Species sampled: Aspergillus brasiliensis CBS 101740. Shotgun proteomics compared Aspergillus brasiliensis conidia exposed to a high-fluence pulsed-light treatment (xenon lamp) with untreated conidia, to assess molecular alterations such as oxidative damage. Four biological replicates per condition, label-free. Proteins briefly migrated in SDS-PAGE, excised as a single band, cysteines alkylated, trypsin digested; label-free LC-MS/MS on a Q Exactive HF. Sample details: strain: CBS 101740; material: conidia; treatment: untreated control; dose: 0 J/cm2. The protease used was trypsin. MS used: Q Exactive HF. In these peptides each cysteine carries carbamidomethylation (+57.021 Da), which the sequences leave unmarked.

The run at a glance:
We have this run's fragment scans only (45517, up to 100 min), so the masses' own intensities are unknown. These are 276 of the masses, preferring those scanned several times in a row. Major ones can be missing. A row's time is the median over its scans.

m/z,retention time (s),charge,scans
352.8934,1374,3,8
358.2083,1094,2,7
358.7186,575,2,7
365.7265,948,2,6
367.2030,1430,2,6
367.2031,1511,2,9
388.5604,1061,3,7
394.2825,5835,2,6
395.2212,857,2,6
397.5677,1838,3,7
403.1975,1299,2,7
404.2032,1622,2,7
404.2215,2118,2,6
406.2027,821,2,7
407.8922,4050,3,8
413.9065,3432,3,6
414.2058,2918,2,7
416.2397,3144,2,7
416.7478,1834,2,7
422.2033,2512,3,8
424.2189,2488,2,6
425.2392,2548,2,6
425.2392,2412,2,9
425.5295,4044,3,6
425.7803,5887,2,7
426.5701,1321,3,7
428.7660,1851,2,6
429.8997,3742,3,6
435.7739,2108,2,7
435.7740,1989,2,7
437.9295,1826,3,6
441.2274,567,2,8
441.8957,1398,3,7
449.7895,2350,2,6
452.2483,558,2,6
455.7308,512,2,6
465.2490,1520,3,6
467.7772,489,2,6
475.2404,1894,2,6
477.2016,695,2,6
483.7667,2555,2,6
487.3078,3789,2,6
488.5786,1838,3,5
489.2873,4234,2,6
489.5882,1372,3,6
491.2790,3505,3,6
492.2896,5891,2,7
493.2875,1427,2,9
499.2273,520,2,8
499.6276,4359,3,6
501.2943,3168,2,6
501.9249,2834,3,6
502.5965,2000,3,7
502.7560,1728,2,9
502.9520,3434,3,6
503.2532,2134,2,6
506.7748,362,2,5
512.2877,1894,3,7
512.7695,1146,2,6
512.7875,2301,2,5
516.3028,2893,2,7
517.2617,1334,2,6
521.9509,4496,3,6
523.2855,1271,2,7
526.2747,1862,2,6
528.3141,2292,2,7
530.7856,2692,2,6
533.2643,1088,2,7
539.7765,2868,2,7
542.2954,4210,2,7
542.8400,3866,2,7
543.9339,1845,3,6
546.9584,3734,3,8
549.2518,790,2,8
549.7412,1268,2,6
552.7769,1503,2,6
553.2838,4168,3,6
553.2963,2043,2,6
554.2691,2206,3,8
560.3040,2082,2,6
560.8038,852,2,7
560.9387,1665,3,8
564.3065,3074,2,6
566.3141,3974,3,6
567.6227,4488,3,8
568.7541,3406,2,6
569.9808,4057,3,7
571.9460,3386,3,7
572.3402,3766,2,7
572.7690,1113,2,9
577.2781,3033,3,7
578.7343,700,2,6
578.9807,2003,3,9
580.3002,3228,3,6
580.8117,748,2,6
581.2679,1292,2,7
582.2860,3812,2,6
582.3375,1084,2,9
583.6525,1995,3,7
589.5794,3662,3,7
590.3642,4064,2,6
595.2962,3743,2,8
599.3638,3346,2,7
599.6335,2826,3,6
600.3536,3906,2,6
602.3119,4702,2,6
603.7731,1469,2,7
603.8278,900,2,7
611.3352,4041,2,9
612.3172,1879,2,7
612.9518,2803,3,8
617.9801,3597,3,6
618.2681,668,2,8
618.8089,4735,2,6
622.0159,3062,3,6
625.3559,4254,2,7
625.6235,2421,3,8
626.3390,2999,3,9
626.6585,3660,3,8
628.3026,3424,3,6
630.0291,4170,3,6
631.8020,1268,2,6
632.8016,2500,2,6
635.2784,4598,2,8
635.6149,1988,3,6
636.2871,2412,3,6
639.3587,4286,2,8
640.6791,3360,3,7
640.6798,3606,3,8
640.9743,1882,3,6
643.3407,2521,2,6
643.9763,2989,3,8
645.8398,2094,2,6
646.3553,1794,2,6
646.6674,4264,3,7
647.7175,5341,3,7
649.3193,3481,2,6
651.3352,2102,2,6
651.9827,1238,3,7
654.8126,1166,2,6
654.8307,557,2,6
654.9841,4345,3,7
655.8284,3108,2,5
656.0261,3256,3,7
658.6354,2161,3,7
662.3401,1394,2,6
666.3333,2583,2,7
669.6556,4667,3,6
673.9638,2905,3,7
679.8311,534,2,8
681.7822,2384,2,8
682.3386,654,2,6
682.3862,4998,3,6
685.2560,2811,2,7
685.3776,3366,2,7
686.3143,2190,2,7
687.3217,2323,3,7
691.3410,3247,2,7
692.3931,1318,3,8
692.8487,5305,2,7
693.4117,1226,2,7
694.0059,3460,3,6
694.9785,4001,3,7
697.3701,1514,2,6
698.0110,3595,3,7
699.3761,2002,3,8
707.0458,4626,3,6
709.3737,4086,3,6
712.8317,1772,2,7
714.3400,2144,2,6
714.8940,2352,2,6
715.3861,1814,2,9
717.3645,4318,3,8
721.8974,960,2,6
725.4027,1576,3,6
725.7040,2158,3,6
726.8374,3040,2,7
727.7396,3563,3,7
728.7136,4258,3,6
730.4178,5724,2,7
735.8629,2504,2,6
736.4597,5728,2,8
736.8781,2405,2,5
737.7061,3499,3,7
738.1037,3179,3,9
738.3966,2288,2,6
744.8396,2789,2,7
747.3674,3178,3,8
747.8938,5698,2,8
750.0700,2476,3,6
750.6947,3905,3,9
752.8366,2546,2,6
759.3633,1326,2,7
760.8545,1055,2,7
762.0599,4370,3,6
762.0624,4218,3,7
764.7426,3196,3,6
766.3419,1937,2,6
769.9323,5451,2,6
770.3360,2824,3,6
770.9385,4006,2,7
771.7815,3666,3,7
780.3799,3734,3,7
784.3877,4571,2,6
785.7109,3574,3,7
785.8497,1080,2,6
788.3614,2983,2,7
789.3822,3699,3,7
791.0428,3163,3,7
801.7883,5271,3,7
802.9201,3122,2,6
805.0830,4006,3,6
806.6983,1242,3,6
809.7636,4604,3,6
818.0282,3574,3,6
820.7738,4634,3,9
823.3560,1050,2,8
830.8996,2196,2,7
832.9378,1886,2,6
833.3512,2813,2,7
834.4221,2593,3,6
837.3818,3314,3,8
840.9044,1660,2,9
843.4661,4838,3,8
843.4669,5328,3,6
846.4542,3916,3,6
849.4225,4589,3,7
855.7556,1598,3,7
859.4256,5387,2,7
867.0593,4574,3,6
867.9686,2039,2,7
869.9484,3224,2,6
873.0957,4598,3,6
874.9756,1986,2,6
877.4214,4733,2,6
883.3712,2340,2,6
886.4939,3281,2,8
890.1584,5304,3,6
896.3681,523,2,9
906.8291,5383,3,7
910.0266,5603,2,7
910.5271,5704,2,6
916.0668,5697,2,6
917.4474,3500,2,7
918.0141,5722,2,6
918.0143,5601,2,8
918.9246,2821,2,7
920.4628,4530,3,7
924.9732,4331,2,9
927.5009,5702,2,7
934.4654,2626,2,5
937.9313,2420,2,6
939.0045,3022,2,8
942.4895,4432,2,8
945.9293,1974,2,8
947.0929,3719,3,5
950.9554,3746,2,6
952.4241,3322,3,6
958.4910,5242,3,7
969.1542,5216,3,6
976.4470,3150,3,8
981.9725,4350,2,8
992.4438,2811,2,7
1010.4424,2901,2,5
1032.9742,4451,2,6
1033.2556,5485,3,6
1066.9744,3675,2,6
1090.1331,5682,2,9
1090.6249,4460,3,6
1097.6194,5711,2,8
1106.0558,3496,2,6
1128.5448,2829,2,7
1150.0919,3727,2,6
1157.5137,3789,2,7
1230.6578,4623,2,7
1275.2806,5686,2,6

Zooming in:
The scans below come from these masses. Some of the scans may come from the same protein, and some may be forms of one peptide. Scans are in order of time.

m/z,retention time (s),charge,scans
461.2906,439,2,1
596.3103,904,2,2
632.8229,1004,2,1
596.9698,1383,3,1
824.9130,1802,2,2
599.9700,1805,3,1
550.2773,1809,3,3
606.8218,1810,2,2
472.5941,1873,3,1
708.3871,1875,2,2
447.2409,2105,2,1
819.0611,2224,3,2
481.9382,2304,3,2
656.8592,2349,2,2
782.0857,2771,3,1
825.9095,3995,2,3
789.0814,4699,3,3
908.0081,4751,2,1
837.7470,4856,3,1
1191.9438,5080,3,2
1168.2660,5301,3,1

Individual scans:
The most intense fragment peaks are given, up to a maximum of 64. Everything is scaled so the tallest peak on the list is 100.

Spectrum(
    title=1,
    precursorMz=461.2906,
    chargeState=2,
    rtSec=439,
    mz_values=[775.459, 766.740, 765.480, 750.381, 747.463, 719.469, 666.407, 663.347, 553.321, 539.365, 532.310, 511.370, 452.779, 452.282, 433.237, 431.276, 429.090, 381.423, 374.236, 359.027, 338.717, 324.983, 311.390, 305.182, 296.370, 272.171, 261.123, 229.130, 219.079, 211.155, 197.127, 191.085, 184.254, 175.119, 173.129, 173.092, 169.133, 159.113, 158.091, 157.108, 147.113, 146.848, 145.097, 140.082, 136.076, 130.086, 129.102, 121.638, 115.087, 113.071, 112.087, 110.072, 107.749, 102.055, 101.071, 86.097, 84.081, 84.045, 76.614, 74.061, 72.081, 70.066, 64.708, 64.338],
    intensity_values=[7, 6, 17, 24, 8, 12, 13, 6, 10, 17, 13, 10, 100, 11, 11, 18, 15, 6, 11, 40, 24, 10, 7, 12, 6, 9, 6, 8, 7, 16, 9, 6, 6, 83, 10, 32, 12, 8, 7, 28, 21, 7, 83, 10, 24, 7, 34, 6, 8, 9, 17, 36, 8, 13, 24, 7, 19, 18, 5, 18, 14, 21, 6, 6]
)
First choice: RVIGIHAR (confidence 0.99)
Source protein: ABC transporter domain-containing protein (ASPBRDRAFT_29354, A0A1L9UKX1)
Interpreted peaks: 175.119 is y1, 553.321 is y5, 666.407 is y6, 765.480 is y7, 539.365 is b5, 338.717 is b6^2, 747.463 is b7, 374.236 is b7^2, 157.108 is y1-H2O, 158.091 is y1-NH3, 229.130 is y2-NH3, 511.370 is a5, 719.469 is a7, 452.282 is prec-H2O^2, 452.779 is prec-NH3^2, 72.081 is V immonium, 86.097 is L/I immonium, 110.072 is H immonium, 112.087 is R-NH3 immonium
Further peaks fit a co-eluting peptide: TASMVQSAK, charge 2, m/z 461.74; its peaks: 147.113 is y1, 173.092 is b2, 305.182 is y3, 532.310 is y5, 663.347 is y6, 750.381 is y7

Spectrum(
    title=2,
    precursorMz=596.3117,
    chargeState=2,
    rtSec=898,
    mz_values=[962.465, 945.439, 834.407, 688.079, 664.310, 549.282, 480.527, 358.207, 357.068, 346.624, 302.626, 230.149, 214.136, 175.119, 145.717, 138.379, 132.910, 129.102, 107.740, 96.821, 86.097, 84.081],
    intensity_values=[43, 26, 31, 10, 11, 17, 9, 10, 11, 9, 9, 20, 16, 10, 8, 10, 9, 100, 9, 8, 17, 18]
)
First choice: TKQGLDTLCR (confidence 0.99)
Source protein: ABC transporter domain-containing protein (ASPBRDRAFT_29354, A0A1L9UKX1)
Interpreted peaks: 175.119 is y1, 549.282 is y4, 664.310 is y5, 834.407 is y7, 962.465 is y8, 230.149 is b2, 358.207 is b3, 945.439 is y8-NH3, 84.081 is K-NH3 immonium, 86.097 is L/I immonium

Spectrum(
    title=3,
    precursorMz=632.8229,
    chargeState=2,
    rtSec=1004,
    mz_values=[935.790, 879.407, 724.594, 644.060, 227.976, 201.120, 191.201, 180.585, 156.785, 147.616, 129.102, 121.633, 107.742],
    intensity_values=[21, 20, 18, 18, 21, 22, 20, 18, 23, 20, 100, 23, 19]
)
First choice: KSAVIVDNMCK (confidence 0.60); or something unlisted (confidence 0.40)
Source protein: ABC transporter domain-containing protein (ASPBRDRAFT_29354, A0A1L9UKX1), if the peptide is right
Interpreted peaks: 879.407 is y7, 129.102 is y1-H2O

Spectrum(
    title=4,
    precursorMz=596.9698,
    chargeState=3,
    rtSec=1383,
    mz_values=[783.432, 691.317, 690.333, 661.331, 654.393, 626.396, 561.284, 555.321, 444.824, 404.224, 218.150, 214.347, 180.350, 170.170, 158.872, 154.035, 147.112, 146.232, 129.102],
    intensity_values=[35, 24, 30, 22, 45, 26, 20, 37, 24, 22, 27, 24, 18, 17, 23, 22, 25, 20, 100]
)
First choice: LREVGVETSQEDVEAK (confidence 0.90)
Source protein: ABC transporter domain-containing protein (ASPBRDRAFT_29354, A0A1L9UKX1)
Interpreted peaks: 147.112 is y1, 218.150 is y2, 561.284 is y5, 690.333 is y6, 555.321 is b5, 654.393 is b6, 783.432 is b7, 129.102 is y1-H2O, 626.396 is a6

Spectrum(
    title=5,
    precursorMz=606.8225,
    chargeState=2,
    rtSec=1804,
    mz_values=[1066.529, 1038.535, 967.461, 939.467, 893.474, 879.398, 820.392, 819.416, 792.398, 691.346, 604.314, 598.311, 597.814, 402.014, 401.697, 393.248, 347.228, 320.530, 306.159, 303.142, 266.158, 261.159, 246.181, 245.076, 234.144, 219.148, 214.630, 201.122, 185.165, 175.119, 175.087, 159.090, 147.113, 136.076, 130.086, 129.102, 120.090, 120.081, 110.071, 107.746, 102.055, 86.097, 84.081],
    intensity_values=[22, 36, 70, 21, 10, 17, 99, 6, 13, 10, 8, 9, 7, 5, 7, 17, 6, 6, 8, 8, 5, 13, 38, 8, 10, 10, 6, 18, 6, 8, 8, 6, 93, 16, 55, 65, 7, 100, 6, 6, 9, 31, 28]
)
First choice: YRGNLSEFVK (confidence 0.99)
Source protein: ABC transporter domain-containing protein (ASPBRDRAFT_29354, A0A1L9UKX1)
Interpreted peaks: 147.113 is y1, 246.181 is y2, 393.248 is y3, 893.474 is y8, 604.314 is b5, 691.346 is b6, 820.392 is b7, 967.461 is b8, 1066.529 is b9, 129.102 is y1-H2O, 130.086 is y1-NH3, 819.416 is y7-NH3, 303.142 is b2-NH3, 401.697 is b7-H2O^2, 792.398 is a7, 939.467 is a8, 1038.535 is a9, 597.814 is prec-H2O^2, 598.311 is prec-NH3^2, 201.122 is LS internal, 84.081 is K-NH3 immonium, 86.097 is L/I immonium, 102.055 is E immonium, 120.081 is F immonium, 136.076 is Y immonium

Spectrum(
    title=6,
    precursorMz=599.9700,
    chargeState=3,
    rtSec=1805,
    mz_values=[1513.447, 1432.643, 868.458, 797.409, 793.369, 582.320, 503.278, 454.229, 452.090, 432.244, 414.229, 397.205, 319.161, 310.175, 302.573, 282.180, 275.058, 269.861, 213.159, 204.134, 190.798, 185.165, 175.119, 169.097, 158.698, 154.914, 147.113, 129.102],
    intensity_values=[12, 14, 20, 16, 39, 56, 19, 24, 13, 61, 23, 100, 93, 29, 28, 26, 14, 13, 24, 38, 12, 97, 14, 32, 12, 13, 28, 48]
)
First choice: IVTDEDEKAMDKIYK (confidence 0.90)
Source protein: ABC transporter domain-containing protein (ASPBRDRAFT_29354, A0A1L9UKX1)
Interpreted peaks: 147.113 is y1, 310.175 is y2, 797.409 is y6, 868.458 is y7, 793.369 is y13^2, 213.159 is b2, 129.102 is y1-H2O, 185.165 is a2

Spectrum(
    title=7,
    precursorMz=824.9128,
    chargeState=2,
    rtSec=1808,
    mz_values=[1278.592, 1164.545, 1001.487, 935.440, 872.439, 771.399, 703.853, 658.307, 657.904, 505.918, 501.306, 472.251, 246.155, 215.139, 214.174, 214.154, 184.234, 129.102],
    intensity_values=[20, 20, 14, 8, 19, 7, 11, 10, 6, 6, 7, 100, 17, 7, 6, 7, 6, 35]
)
First choice: LEKNYETLADPEAR (confidence 0.99)
Source protein: ABC transporter domain-containing protein (ASPBRDRAFT_29354, A0A1L9UKX1)
Interpreted peaks: 246.155 is y2, 472.251 is y4, 658.307 is y6, 771.399 is y7, 872.439 is y8, 1001.487 is y9, 1164.545 is y10, 1278.592 is y11, 703.853 is y12^2, 215.139 is a2

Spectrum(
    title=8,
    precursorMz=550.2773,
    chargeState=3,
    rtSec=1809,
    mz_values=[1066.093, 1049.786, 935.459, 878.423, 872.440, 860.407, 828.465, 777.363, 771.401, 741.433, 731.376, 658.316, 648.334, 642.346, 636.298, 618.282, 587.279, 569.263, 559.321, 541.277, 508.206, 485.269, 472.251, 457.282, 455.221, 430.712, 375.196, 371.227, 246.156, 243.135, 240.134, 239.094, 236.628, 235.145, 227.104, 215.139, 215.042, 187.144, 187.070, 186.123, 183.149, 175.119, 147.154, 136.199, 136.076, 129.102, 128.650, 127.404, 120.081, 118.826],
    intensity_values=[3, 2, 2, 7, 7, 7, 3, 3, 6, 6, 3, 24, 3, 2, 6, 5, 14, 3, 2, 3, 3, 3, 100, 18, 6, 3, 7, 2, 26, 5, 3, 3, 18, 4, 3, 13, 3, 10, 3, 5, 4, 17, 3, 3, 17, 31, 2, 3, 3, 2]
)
Same neutral mass as scan 7, at another charge and at about the same time. Recurring here: that scan's y2, y4, y6, y7 and y8.
First choice: LEKNYETLADPEAR (confidence 0.99)
Source protein: ABC transporter domain-containing protein (ASPBRDRAFT_29354, A0A1L9UKX1)
Interpreted peaks: 175.119 is y1, 246.156 is y2, 375.196 is y3, 472.251 is y4, 236.628 is y4^2, 587.279 is y5, 658.316 is y6, 771.401 is y7, 872.440 is y8, 243.135 is b2, 371.227 is b3, 485.269 is b4, 648.334 is b5, 777.363 is b6, 878.423 is b7, 455.221 is y4-NH3, 569.263 is y5-H2O, 860.407 is b7-H2O, 430.712 is b7-H2O^2, 215.139 is a2, 187.070 is AD internal, 227.104 is PE internal, 508.206 is NYET internal, 136.076 is Y immonium

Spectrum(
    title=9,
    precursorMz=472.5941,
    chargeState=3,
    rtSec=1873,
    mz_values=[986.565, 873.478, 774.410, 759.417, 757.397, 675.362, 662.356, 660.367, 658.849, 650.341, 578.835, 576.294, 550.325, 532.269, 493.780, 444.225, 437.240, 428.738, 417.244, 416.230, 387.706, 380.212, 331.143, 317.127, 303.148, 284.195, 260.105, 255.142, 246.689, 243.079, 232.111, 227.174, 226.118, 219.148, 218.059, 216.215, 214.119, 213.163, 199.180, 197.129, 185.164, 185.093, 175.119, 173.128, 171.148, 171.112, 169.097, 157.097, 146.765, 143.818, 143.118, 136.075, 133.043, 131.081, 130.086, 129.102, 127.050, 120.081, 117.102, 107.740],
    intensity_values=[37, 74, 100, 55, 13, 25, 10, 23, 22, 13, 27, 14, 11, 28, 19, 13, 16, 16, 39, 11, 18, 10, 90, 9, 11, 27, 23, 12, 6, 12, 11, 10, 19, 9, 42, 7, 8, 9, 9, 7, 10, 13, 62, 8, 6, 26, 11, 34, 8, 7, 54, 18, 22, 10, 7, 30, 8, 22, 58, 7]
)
First choice: VCGLIVNKDIER (confidence 0.99)
Source protein: ABC transporter domain-containing protein (ASPBRDRAFT_29354, A0A1L9UKX1)
Interpreted peaks: 175.119 is y1, 417.244 is y3, 532.269 is y4, 660.367 is y5, 774.410 is y6, 387.706 is y6^2, 873.478 is y7, 437.240 is y7^2, 986.565 is y8, 493.780 is y8^2, 550.325 is y9^2, 578.835 is y10^2, 658.849 is y11^2, 260.105 is b2, 317.127 is b3, 650.341 is y11-NH3^2, 232.111 is a2, 143.118 is GL-CO internal, 171.112 is GL internal, 199.180 is LI-CO internal, 214.119 is VN internal, 218.059 is CG internal, 227.174 is LI internal, 284.195 is GLI internal, 331.143 is CGL internal, 444.225 is CGLI internal, 133.043 is C(cam) immonium

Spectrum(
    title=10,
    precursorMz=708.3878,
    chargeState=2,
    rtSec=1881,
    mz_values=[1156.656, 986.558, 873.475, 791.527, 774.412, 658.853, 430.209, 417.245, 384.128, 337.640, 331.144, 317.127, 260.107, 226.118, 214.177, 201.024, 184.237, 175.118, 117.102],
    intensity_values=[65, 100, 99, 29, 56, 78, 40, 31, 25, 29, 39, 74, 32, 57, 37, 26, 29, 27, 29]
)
Same neutral mass as scan 9, in a different charge state and at about the same time. The peaks in common include scan 9's b2, b3, y1, y3, y6, y7, y8 and y11^2.
First choice: VCGLIVNKDIER (confidence 0.99)
Source protein: ABC transporter domain-containing protein (ASPBRDRAFT_29354, A0A1L9UKX1)
Interpreted peaks: 175.118 is y1, 417.245 is y3, 774.412 is y6, 873.475 is y7, 986.558 is y8, 1156.656 is y10, 658.853 is y11^2, 260.107 is b2, 317.127 is b3, 430.209 is b4, 331.144 is CGL internal

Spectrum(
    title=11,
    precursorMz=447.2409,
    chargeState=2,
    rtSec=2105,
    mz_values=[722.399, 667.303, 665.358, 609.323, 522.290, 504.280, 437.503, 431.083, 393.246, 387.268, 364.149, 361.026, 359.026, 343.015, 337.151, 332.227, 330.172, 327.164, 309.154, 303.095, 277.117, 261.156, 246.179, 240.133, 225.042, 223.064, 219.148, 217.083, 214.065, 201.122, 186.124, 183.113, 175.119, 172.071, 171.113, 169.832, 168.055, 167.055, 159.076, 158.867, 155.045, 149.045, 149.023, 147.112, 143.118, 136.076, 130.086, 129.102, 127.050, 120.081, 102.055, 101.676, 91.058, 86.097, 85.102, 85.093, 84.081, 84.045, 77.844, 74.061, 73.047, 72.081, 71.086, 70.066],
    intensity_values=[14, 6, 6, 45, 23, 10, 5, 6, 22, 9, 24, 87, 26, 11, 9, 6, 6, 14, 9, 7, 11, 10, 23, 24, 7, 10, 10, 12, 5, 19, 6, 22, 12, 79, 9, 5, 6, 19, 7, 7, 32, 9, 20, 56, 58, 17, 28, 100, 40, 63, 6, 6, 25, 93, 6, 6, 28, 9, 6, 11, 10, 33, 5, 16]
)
Compared with scan 5, the neutral mass is about 319.16 Da lighter. Shared peaks include that scan's y1, y2 and y3.
First choice: GNLSEFVK (confidence 0.99)
Source protein: ABC transporter domain-containing protein (ASPBRDRAFT_29354, A0A1L9UKX1)
Interpreted peaks: 147.112 is y1, 246.179 is y2, 393.246 is y3, 522.290 is y4, 609.323 is y5, 722.399 is y6, 172.071 is b2, 129.102 is y1-H2O, 130.086 is y1-NH3, 504.280 is y4-H2O, 155.045 is b2-NH3, 364.149 is SEF internal, 72.081 is V immonium, 84.045 is E-H2O immonium, 84.081 is K-NH3 immonium, 86.097 is L/I immonium, 102.055 is E immonium, 120.081 is F immonium

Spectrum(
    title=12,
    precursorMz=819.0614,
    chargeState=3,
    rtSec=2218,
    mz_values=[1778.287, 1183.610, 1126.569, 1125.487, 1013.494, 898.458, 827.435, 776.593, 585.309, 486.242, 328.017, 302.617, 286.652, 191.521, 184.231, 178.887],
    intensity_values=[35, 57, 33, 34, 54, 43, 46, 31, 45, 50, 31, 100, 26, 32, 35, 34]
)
First choice: KEIEAHCEQFGLDAELVSHSR (confidence 0.90)
Source protein: ABC transporter domain-containing protein (ASPBRDRAFT_29354, A0A1L9UKX1)
Interpreted peaks: 486.242 is y4, 585.309 is y5, 827.435 is y7, 898.458 is y8, 1013.494 is y9, 1126.569 is y10, 1183.610 is y11, 1125.487 is b9

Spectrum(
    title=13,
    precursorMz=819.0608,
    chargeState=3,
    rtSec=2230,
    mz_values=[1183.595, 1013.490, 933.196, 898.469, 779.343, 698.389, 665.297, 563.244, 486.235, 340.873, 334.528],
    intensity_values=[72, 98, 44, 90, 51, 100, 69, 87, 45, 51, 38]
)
Same precursor as scan 12 and at about the same time. Shared peaks include that scan's y4, y8, y9 and y11.
First choice: KEIEAHCEQFGLDAELVSHSR (confidence 0.90)
Source protein: ABC transporter domain-containing protein (ASPBRDRAFT_29354, A0A1L9UKX1)
Interpreted peaks: 486.235 is y4, 698.389 is y6, 898.469 is y8, 1013.490 is y9, 1183.595 is y11, 563.244 is b9^2, 665.297 is b11^2, 779.343 is b13^2

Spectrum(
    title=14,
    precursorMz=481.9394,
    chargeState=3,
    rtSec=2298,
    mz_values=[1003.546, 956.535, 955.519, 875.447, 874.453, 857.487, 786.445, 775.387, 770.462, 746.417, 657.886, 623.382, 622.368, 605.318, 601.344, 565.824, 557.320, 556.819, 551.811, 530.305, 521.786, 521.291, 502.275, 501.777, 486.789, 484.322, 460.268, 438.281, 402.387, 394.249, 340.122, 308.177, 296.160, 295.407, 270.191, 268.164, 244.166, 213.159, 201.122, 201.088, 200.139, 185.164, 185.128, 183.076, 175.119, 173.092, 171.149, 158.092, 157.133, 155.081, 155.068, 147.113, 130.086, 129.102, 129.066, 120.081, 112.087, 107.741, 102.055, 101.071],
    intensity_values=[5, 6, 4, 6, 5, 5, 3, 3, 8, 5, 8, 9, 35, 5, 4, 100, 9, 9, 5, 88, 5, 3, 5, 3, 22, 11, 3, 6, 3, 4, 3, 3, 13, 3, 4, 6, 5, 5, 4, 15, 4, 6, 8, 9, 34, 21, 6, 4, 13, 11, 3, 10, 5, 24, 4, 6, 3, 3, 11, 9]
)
First choice: EALASGQFRPLVR (confidence 0.99)
Source protein: ABC transporter domain-containing protein (ASPBRDRAFT_29354, A0A1L9UKX1)
Interpreted peaks: 175.119 is y1, 484.322 is y4, 394.249 is y6^2, 486.789 is y8^2, 530.305 is y9^2, 565.824 is y10^2, 622.368 is y11^2, 657.886 is y12^2, 201.088 is b2, 158.092 is y1-NH3, 770.462 is y6-NH3, 521.786 is y9-NH3^2, 556.819 is y10-H2O^2, 183.076 is b2-H2O, 296.160 is b3-H2O, 102.055 is a1, 173.092 is a2, 157.133 is AL-CO internal, 185.128 is AL internal, 185.164 is LV-CO internal, 213.159 is LV internal, 101.071 is Q immonium, 112.087 is R-NH3 immonium, 120.081 is F immonium, 557.320 is y10-H2O^2 13C

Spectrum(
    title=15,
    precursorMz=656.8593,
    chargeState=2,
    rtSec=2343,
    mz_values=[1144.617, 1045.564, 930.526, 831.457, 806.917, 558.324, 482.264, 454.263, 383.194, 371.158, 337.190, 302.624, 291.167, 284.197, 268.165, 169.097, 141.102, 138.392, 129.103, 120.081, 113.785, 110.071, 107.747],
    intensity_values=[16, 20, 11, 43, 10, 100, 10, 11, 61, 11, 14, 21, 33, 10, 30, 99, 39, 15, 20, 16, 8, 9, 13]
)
First choice: PAVDVSSVPAVSGK (confidence 0.90)
Source protein: ABC transporter domain-containing protein (ASPBRDRAFT_29354, A0A1L9UKX1)
Interpreted peaks: 291.167 is y3, 558.324 is y6, 831.457 is y9, 930.526 is y10, 1045.564 is y11, 1144.617 is y12, 169.097 is b2, 268.165 is b3, 383.194 is b4, 482.264 is b5, 129.103 is y1-H2O, 141.102 is a2, 454.263 is a5

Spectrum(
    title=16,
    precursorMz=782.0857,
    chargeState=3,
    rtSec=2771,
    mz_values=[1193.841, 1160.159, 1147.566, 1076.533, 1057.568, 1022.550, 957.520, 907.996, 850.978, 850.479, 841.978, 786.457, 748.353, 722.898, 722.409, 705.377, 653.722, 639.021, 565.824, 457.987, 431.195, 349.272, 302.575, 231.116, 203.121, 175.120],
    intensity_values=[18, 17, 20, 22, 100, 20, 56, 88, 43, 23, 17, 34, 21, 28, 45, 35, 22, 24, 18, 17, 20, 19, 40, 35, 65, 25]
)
First choice: MVAEVDQKEALASGQFRPLVR (confidence 0.90)
Source protein: ABC transporter domain-containing protein (ASPBRDRAFT_29354, A0A1L9UKX1)
Interpreted peaks: 175.120 is y1, 565.824 is y10^2, 722.409 is y13^2, 786.457 is y14^2, 850.479 is y15^2, 907.996 is y16^2, 957.520 is y17^2, 1057.568 is y19^2, 231.116 is b2, 431.195 is b4, 841.978 is y15-NH3^2, 203.121 is a2, 850.978 is y15^2 13C

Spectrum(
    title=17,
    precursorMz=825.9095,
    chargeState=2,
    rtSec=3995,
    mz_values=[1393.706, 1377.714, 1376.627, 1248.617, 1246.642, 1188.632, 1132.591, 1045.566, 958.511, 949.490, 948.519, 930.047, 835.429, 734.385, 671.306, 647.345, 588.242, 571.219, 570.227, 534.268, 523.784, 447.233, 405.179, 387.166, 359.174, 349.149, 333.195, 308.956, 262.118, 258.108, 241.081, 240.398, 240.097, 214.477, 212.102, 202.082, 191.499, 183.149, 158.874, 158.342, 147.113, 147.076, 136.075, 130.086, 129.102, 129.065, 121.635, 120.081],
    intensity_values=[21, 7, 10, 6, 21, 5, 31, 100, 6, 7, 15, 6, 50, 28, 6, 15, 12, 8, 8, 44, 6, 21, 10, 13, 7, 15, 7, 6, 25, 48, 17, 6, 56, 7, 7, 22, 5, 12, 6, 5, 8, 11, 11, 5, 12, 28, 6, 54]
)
First choice: EQFNSPITSLSGGWK (confidence 0.99)
Source protein: ABC transporter domain-containing protein (ASPBRDRAFT_29354, A0A1L9UKX1)
Interpreted peaks: 147.113 is y1, 333.195 is y2, 447.233 is y4, 534.268 is y5, 647.345 is y6, 734.385 is y7, 835.429 is y8, 948.519 is y9, 1045.566 is y10, 1132.591 is y11, 1246.642 is y12, 1393.706 is y13, 258.108 is b2, 405.179 is b3, 129.102 is y1-H2O, 130.086 is y1-NH3, 240.097 is b2-H2O, 241.081 is b2-NH3, 387.166 is b3-H2O, 588.242 is b5-H2O, 202.082 is NS internal, 262.118 is FN internal, 349.149 is FNS internal, 120.081 is F immonium

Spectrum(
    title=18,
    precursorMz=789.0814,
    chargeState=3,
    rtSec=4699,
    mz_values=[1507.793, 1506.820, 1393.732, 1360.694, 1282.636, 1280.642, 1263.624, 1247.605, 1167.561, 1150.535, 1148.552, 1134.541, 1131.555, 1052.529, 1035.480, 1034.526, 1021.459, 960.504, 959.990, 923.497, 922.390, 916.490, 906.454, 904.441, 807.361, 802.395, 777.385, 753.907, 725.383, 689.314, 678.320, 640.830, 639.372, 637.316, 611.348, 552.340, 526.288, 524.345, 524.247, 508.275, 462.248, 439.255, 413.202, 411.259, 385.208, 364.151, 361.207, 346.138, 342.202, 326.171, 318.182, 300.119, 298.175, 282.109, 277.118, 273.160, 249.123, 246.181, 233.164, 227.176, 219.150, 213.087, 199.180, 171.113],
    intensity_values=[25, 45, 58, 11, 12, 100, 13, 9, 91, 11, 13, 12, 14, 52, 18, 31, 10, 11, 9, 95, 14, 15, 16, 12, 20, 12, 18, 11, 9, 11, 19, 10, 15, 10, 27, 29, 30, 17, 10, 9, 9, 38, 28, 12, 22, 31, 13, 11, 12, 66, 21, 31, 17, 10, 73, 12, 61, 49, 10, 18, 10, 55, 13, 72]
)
First choice: AVFESPDILLLDEPTNHLDVK (confidence 0.99)
Source protein: ABC transporter domain-containing protein (ASPBRDRAFT_29354, A0A1L9UKX1)
Interpreted peaks: 246.181 is y2, 361.207 is y3, 611.348 is y5, 725.383 is y6, 923.497 is y8, 462.248 is y8^2, 1052.529 is y9, 1167.561 is y10, 1280.642 is y11, 640.830 is y11^2, 1393.732 is y12, 1506.820 is y13, 753.907 is y13^2, 916.490 is y16^2, 171.113 is b2, 318.182 is b3, 906.454 is y8-NH3, 1034.526 is y9-H2O, 1150.535 is y10-NH3, 1263.624 is y11-NH3, 199.180 is IL-CO internal, 213.087 is PD internal, 227.176 is IL internal, 249.123 is FE-CO internal, 277.118 is FE internal, 282.109 is SPD-H2O internal, 300.119 is SPD internal, 326.171 is PDI internal, 342.202 is DIL internal, 346.138 is FES-H2O internal, 364.151 is FES internal, 413.202 is SPDI internal, 439.255 is PDIL internal, 552.340 is PDILL internal, 678.320 is PTNHLD internal

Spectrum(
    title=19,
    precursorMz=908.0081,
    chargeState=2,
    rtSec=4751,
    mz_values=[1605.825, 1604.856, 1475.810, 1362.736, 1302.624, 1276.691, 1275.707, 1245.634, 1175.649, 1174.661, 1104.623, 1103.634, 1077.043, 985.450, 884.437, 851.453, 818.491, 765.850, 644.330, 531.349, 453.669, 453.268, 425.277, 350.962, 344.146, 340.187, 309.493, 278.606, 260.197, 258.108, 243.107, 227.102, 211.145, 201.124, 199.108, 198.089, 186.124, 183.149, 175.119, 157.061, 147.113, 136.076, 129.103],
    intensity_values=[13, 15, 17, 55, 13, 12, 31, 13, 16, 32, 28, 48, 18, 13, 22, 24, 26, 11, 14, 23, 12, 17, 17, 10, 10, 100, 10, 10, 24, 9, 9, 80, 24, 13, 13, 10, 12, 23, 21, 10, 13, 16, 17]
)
First choice: IPEISTAGDISTVSAILK (confidence 0.99)
Source protein: ABC transporter domain-containing protein (ASPBRDRAFT_29354, A0A1L9UKX1)
Interpreted peaks: 147.113 is y1, 260.197 is y2, 531.349 is y5, 818.491 is y8, 1103.634 is y11, 1174.661 is y12, 1275.707 is y13, 1362.736 is y14, 1475.810 is y15, 1604.856 is y16, 851.453 is y17^2, 211.145 is b2, 340.187 is b3, 453.268 is b4, 884.437 is b9, 129.103 is y1-H2O, 183.149 is a2, 199.108 is PE-CO internal, 201.124 is IS internal, 227.102 is PE internal

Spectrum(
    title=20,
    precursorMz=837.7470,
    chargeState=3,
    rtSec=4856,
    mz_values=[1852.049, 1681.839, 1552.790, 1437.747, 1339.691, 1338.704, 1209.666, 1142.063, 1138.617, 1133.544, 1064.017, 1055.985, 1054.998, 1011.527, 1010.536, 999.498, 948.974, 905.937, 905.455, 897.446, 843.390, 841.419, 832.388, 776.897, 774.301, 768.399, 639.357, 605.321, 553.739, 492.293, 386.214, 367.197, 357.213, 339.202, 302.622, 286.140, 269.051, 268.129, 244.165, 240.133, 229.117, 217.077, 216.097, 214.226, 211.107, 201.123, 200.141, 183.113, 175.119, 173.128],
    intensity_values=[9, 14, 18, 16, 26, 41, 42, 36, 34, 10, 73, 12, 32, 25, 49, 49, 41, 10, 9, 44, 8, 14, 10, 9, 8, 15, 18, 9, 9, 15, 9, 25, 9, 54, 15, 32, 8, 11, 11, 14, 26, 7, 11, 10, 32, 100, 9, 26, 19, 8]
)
First choice: EVGVETSQEDVEAKLEEFGFLR (confidence 0.99)
Source protein: ABC transporter domain-containing protein (ASPBRDRAFT_29354, A0A1L9UKX1)
Interpreted peaks: 175.119 is y1, 492.293 is y4, 639.357 is y5, 768.399 is y6, 897.446 is y7, 1010.536 is y8, 1138.617 is y9, 1209.666 is y10, 1338.704 is y11, 1437.747 is y12, 1552.790 is y13, 776.897 is y13^2, 1681.839 is y14, 841.419 is y14^2, 905.455 is y15^2, 948.974 is y16^2, 999.498 is y17^2, 1064.017 is y18^2, 1142.063 is y20^2, 229.117 is b2, 286.140 is b3, 1054.998 is y18-H2O^2, 1133.544 is y20-NH3^2, 211.107 is b2-H2O, 268.129 is b3-H2O, 367.197 is b4-H2O, 201.123 is a2, 200.141 is AK internal, 216.097 is SQ internal

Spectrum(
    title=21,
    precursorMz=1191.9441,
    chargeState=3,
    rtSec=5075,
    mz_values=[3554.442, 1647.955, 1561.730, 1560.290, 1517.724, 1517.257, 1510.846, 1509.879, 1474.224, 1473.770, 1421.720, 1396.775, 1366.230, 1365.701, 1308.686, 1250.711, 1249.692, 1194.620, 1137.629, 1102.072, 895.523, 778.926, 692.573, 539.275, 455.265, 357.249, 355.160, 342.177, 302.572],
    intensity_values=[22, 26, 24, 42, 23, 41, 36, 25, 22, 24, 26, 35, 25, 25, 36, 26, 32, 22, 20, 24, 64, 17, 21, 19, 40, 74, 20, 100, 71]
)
First choice: NLNISSSQDEVNAAADNLAHLFSGPIPEQALPLK (confidence 0.90)
Source protein: ABC transporter domain-containing protein (ASPBRDRAFT_29354, A0A1L9UKX1)
Interpreted peaks: 357.249 is y3, 895.523 is y8, 1249.692 is y12, 1396.775 is y13, 1509.879 is y14, 1365.701 is y26^2, 1560.290 is y30^2, 342.177 is b3, 455.265 is b4, 1517.257 is b29^2, 355.160 is PEQ internal

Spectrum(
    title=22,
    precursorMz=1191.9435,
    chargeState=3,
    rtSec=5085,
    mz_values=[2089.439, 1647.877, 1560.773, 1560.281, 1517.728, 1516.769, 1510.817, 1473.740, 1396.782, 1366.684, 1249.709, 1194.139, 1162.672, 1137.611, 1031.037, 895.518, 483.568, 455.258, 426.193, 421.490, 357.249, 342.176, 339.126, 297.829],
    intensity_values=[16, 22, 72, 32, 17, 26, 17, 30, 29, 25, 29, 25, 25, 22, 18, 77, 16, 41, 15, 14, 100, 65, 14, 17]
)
Same precursor as scan 21 and at about the same time. Shared peaks include scan 21's b3, b4, y3, y8, y12, y13 and y30^2.
First choice: NLNISSSQDEVNAAADNLAHLFSGPIPEQALPLK (confidence 0.90)
Source protein: ABC transporter domain-containing protein (ASPBRDRAFT_29354, A0A1L9UKX1)
Interpreted peaks: 357.249 is y3, 895.518 is y8, 1162.672 is y11, 1249.709 is y12, 1396.782 is y13, 1194.139 is y23^2, 1516.769 is y29^2, 1560.281 is y30^2, 342.176 is b3, 455.258 is b4, 1560.773 is y30^2 13C

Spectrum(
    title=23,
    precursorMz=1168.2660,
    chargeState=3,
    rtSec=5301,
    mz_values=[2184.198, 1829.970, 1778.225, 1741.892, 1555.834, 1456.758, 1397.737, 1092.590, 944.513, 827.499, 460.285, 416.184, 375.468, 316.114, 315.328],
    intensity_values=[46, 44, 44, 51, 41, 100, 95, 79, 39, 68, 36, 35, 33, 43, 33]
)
First choice: DAEVTSWTQN[+0.9840]ALPYIAAIVGDEEAKPIVETLR via the M+2 peak (confidence 0.40); or DAEVTSWTQ[+0.9840]NALPYIAAIVGDEEAKPIVETLR via the M+2 peak (confidence 0.10); or DAEVTSWTQNALPYIAAIVGDEEAKPIVETLR via the M+3 peak (confidence 0.05); or something unlisted (confidence 0.45)
Source protein: ABC transporter domain-containing protein (ASPBRDRAFT_29354, A0A1L9UKX1), if the peptide is right
Interpreted peaks, taking the likeliest candidate: 827.499 is y7, 1456.758 is y13, 1555.834 is y14, 2184.198 is y20, 1092.590 is y20^2, 316.114 is b3

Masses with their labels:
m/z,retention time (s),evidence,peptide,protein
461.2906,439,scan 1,RVIGIHAR,ABC transporter domain-containing protein (A0A1L9UKX1)
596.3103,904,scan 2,TKQGLDTLCR,ABC transporter domain-containing protein (A0A1L9UKX1)
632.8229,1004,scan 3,KSAVIVDNMCK (uncertain),"ABC transporter domain-containing protein (A0A1L9UKX1), if the peptide is right"
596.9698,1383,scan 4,LREVGVETSQEDVEAK,ABC transporter domain-containing protein (A0A1L9UKX1)
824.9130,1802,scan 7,LEKNYETLADPEAR,ABC transporter domain-containing protein (A0A1L9UKX1)
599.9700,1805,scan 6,IVTDEDEKAMDKIYK,ABC transporter domain-containing protein (A0A1L9UKX1)
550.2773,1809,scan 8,LEKNYETLADPEAR,ABC transporter domain-containing protein (A0A1L9UKX1)
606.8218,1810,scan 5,YRGNLSEFVK,ABC transporter domain-containing protein (A0A1L9UKX1)
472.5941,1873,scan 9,VCGLIVNKDIER,ABC transporter domain-containing protein (A0A1L9UKX1)
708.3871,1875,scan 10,VCGLIVNKDIER,ABC transporter domain-containing protein (A0A1L9UKX1)
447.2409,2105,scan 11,GNLSEFVK,ABC transporter domain-containing protein (A0A1L9UKX1)
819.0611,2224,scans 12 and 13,KEIEAHCEQFGLDAELVSHSR,ABC transporter domain-containing protein (A0A1L9UKX1)
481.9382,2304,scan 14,EALASGQFRPLVR,ABC transporter domain-containing protein (A0A1L9UKX1)
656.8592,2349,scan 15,PAVDVSSVPAVSGK,ABC transporter domain-containing protein (A0A1L9UKX1)
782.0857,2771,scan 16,MVAEVDQKEALASGQFRPLVR,ABC transporter domain-containing protein (A0A1L9UKX1)
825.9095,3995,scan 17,EQFNSPITSLSGGWK,ABC transporter domain-containing protein (A0A1L9UKX1)
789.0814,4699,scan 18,AVFESPDILLLDEPTNHLDVK,ABC transporter domain-containing protein (A0A1L9UKX1)
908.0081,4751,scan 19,IPEISTAGDISTVSAILK,ABC transporter domain-containing protein (A0A1L9UKX1)
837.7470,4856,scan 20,EVGVETSQEDVEAKLEEFGFLR,ABC transporter domain-containing protein (A0A1L9UKX1)
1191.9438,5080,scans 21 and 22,NLNISSSQDEVNAAADNLAHLFSGPIPEQALPLK,ABC transporter domain-containing protein (A0A1L9UKX1)
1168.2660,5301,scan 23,DAEVTSWTQN[+0.9840]ALPYIAAIVGDEEAKPIVETLR via the M+2 peak (only a guess),"ABC transporter domain-containing protein (A0A1L9UKX1), if the peptide is right"

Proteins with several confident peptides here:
- Scans 1, 2, 4, 5, 6, 7, 8, 9, 10, 11, 12, 13, 14, 15, 16, 17, 18, 19, 20, 21 and 22: 17 peptides of ABC transporter domain-containing protein (ASPBRDRAFT_29354, A0A1L9UKX1). These scans cover residues 2-15, 30-63, 214-225, 311-324, 327-336, 345-362, 534-572, 580-600, 644-653, 798-812, 819-826 and 875-916 of its 1064 residues. Scans 3 and 23 may belong here too.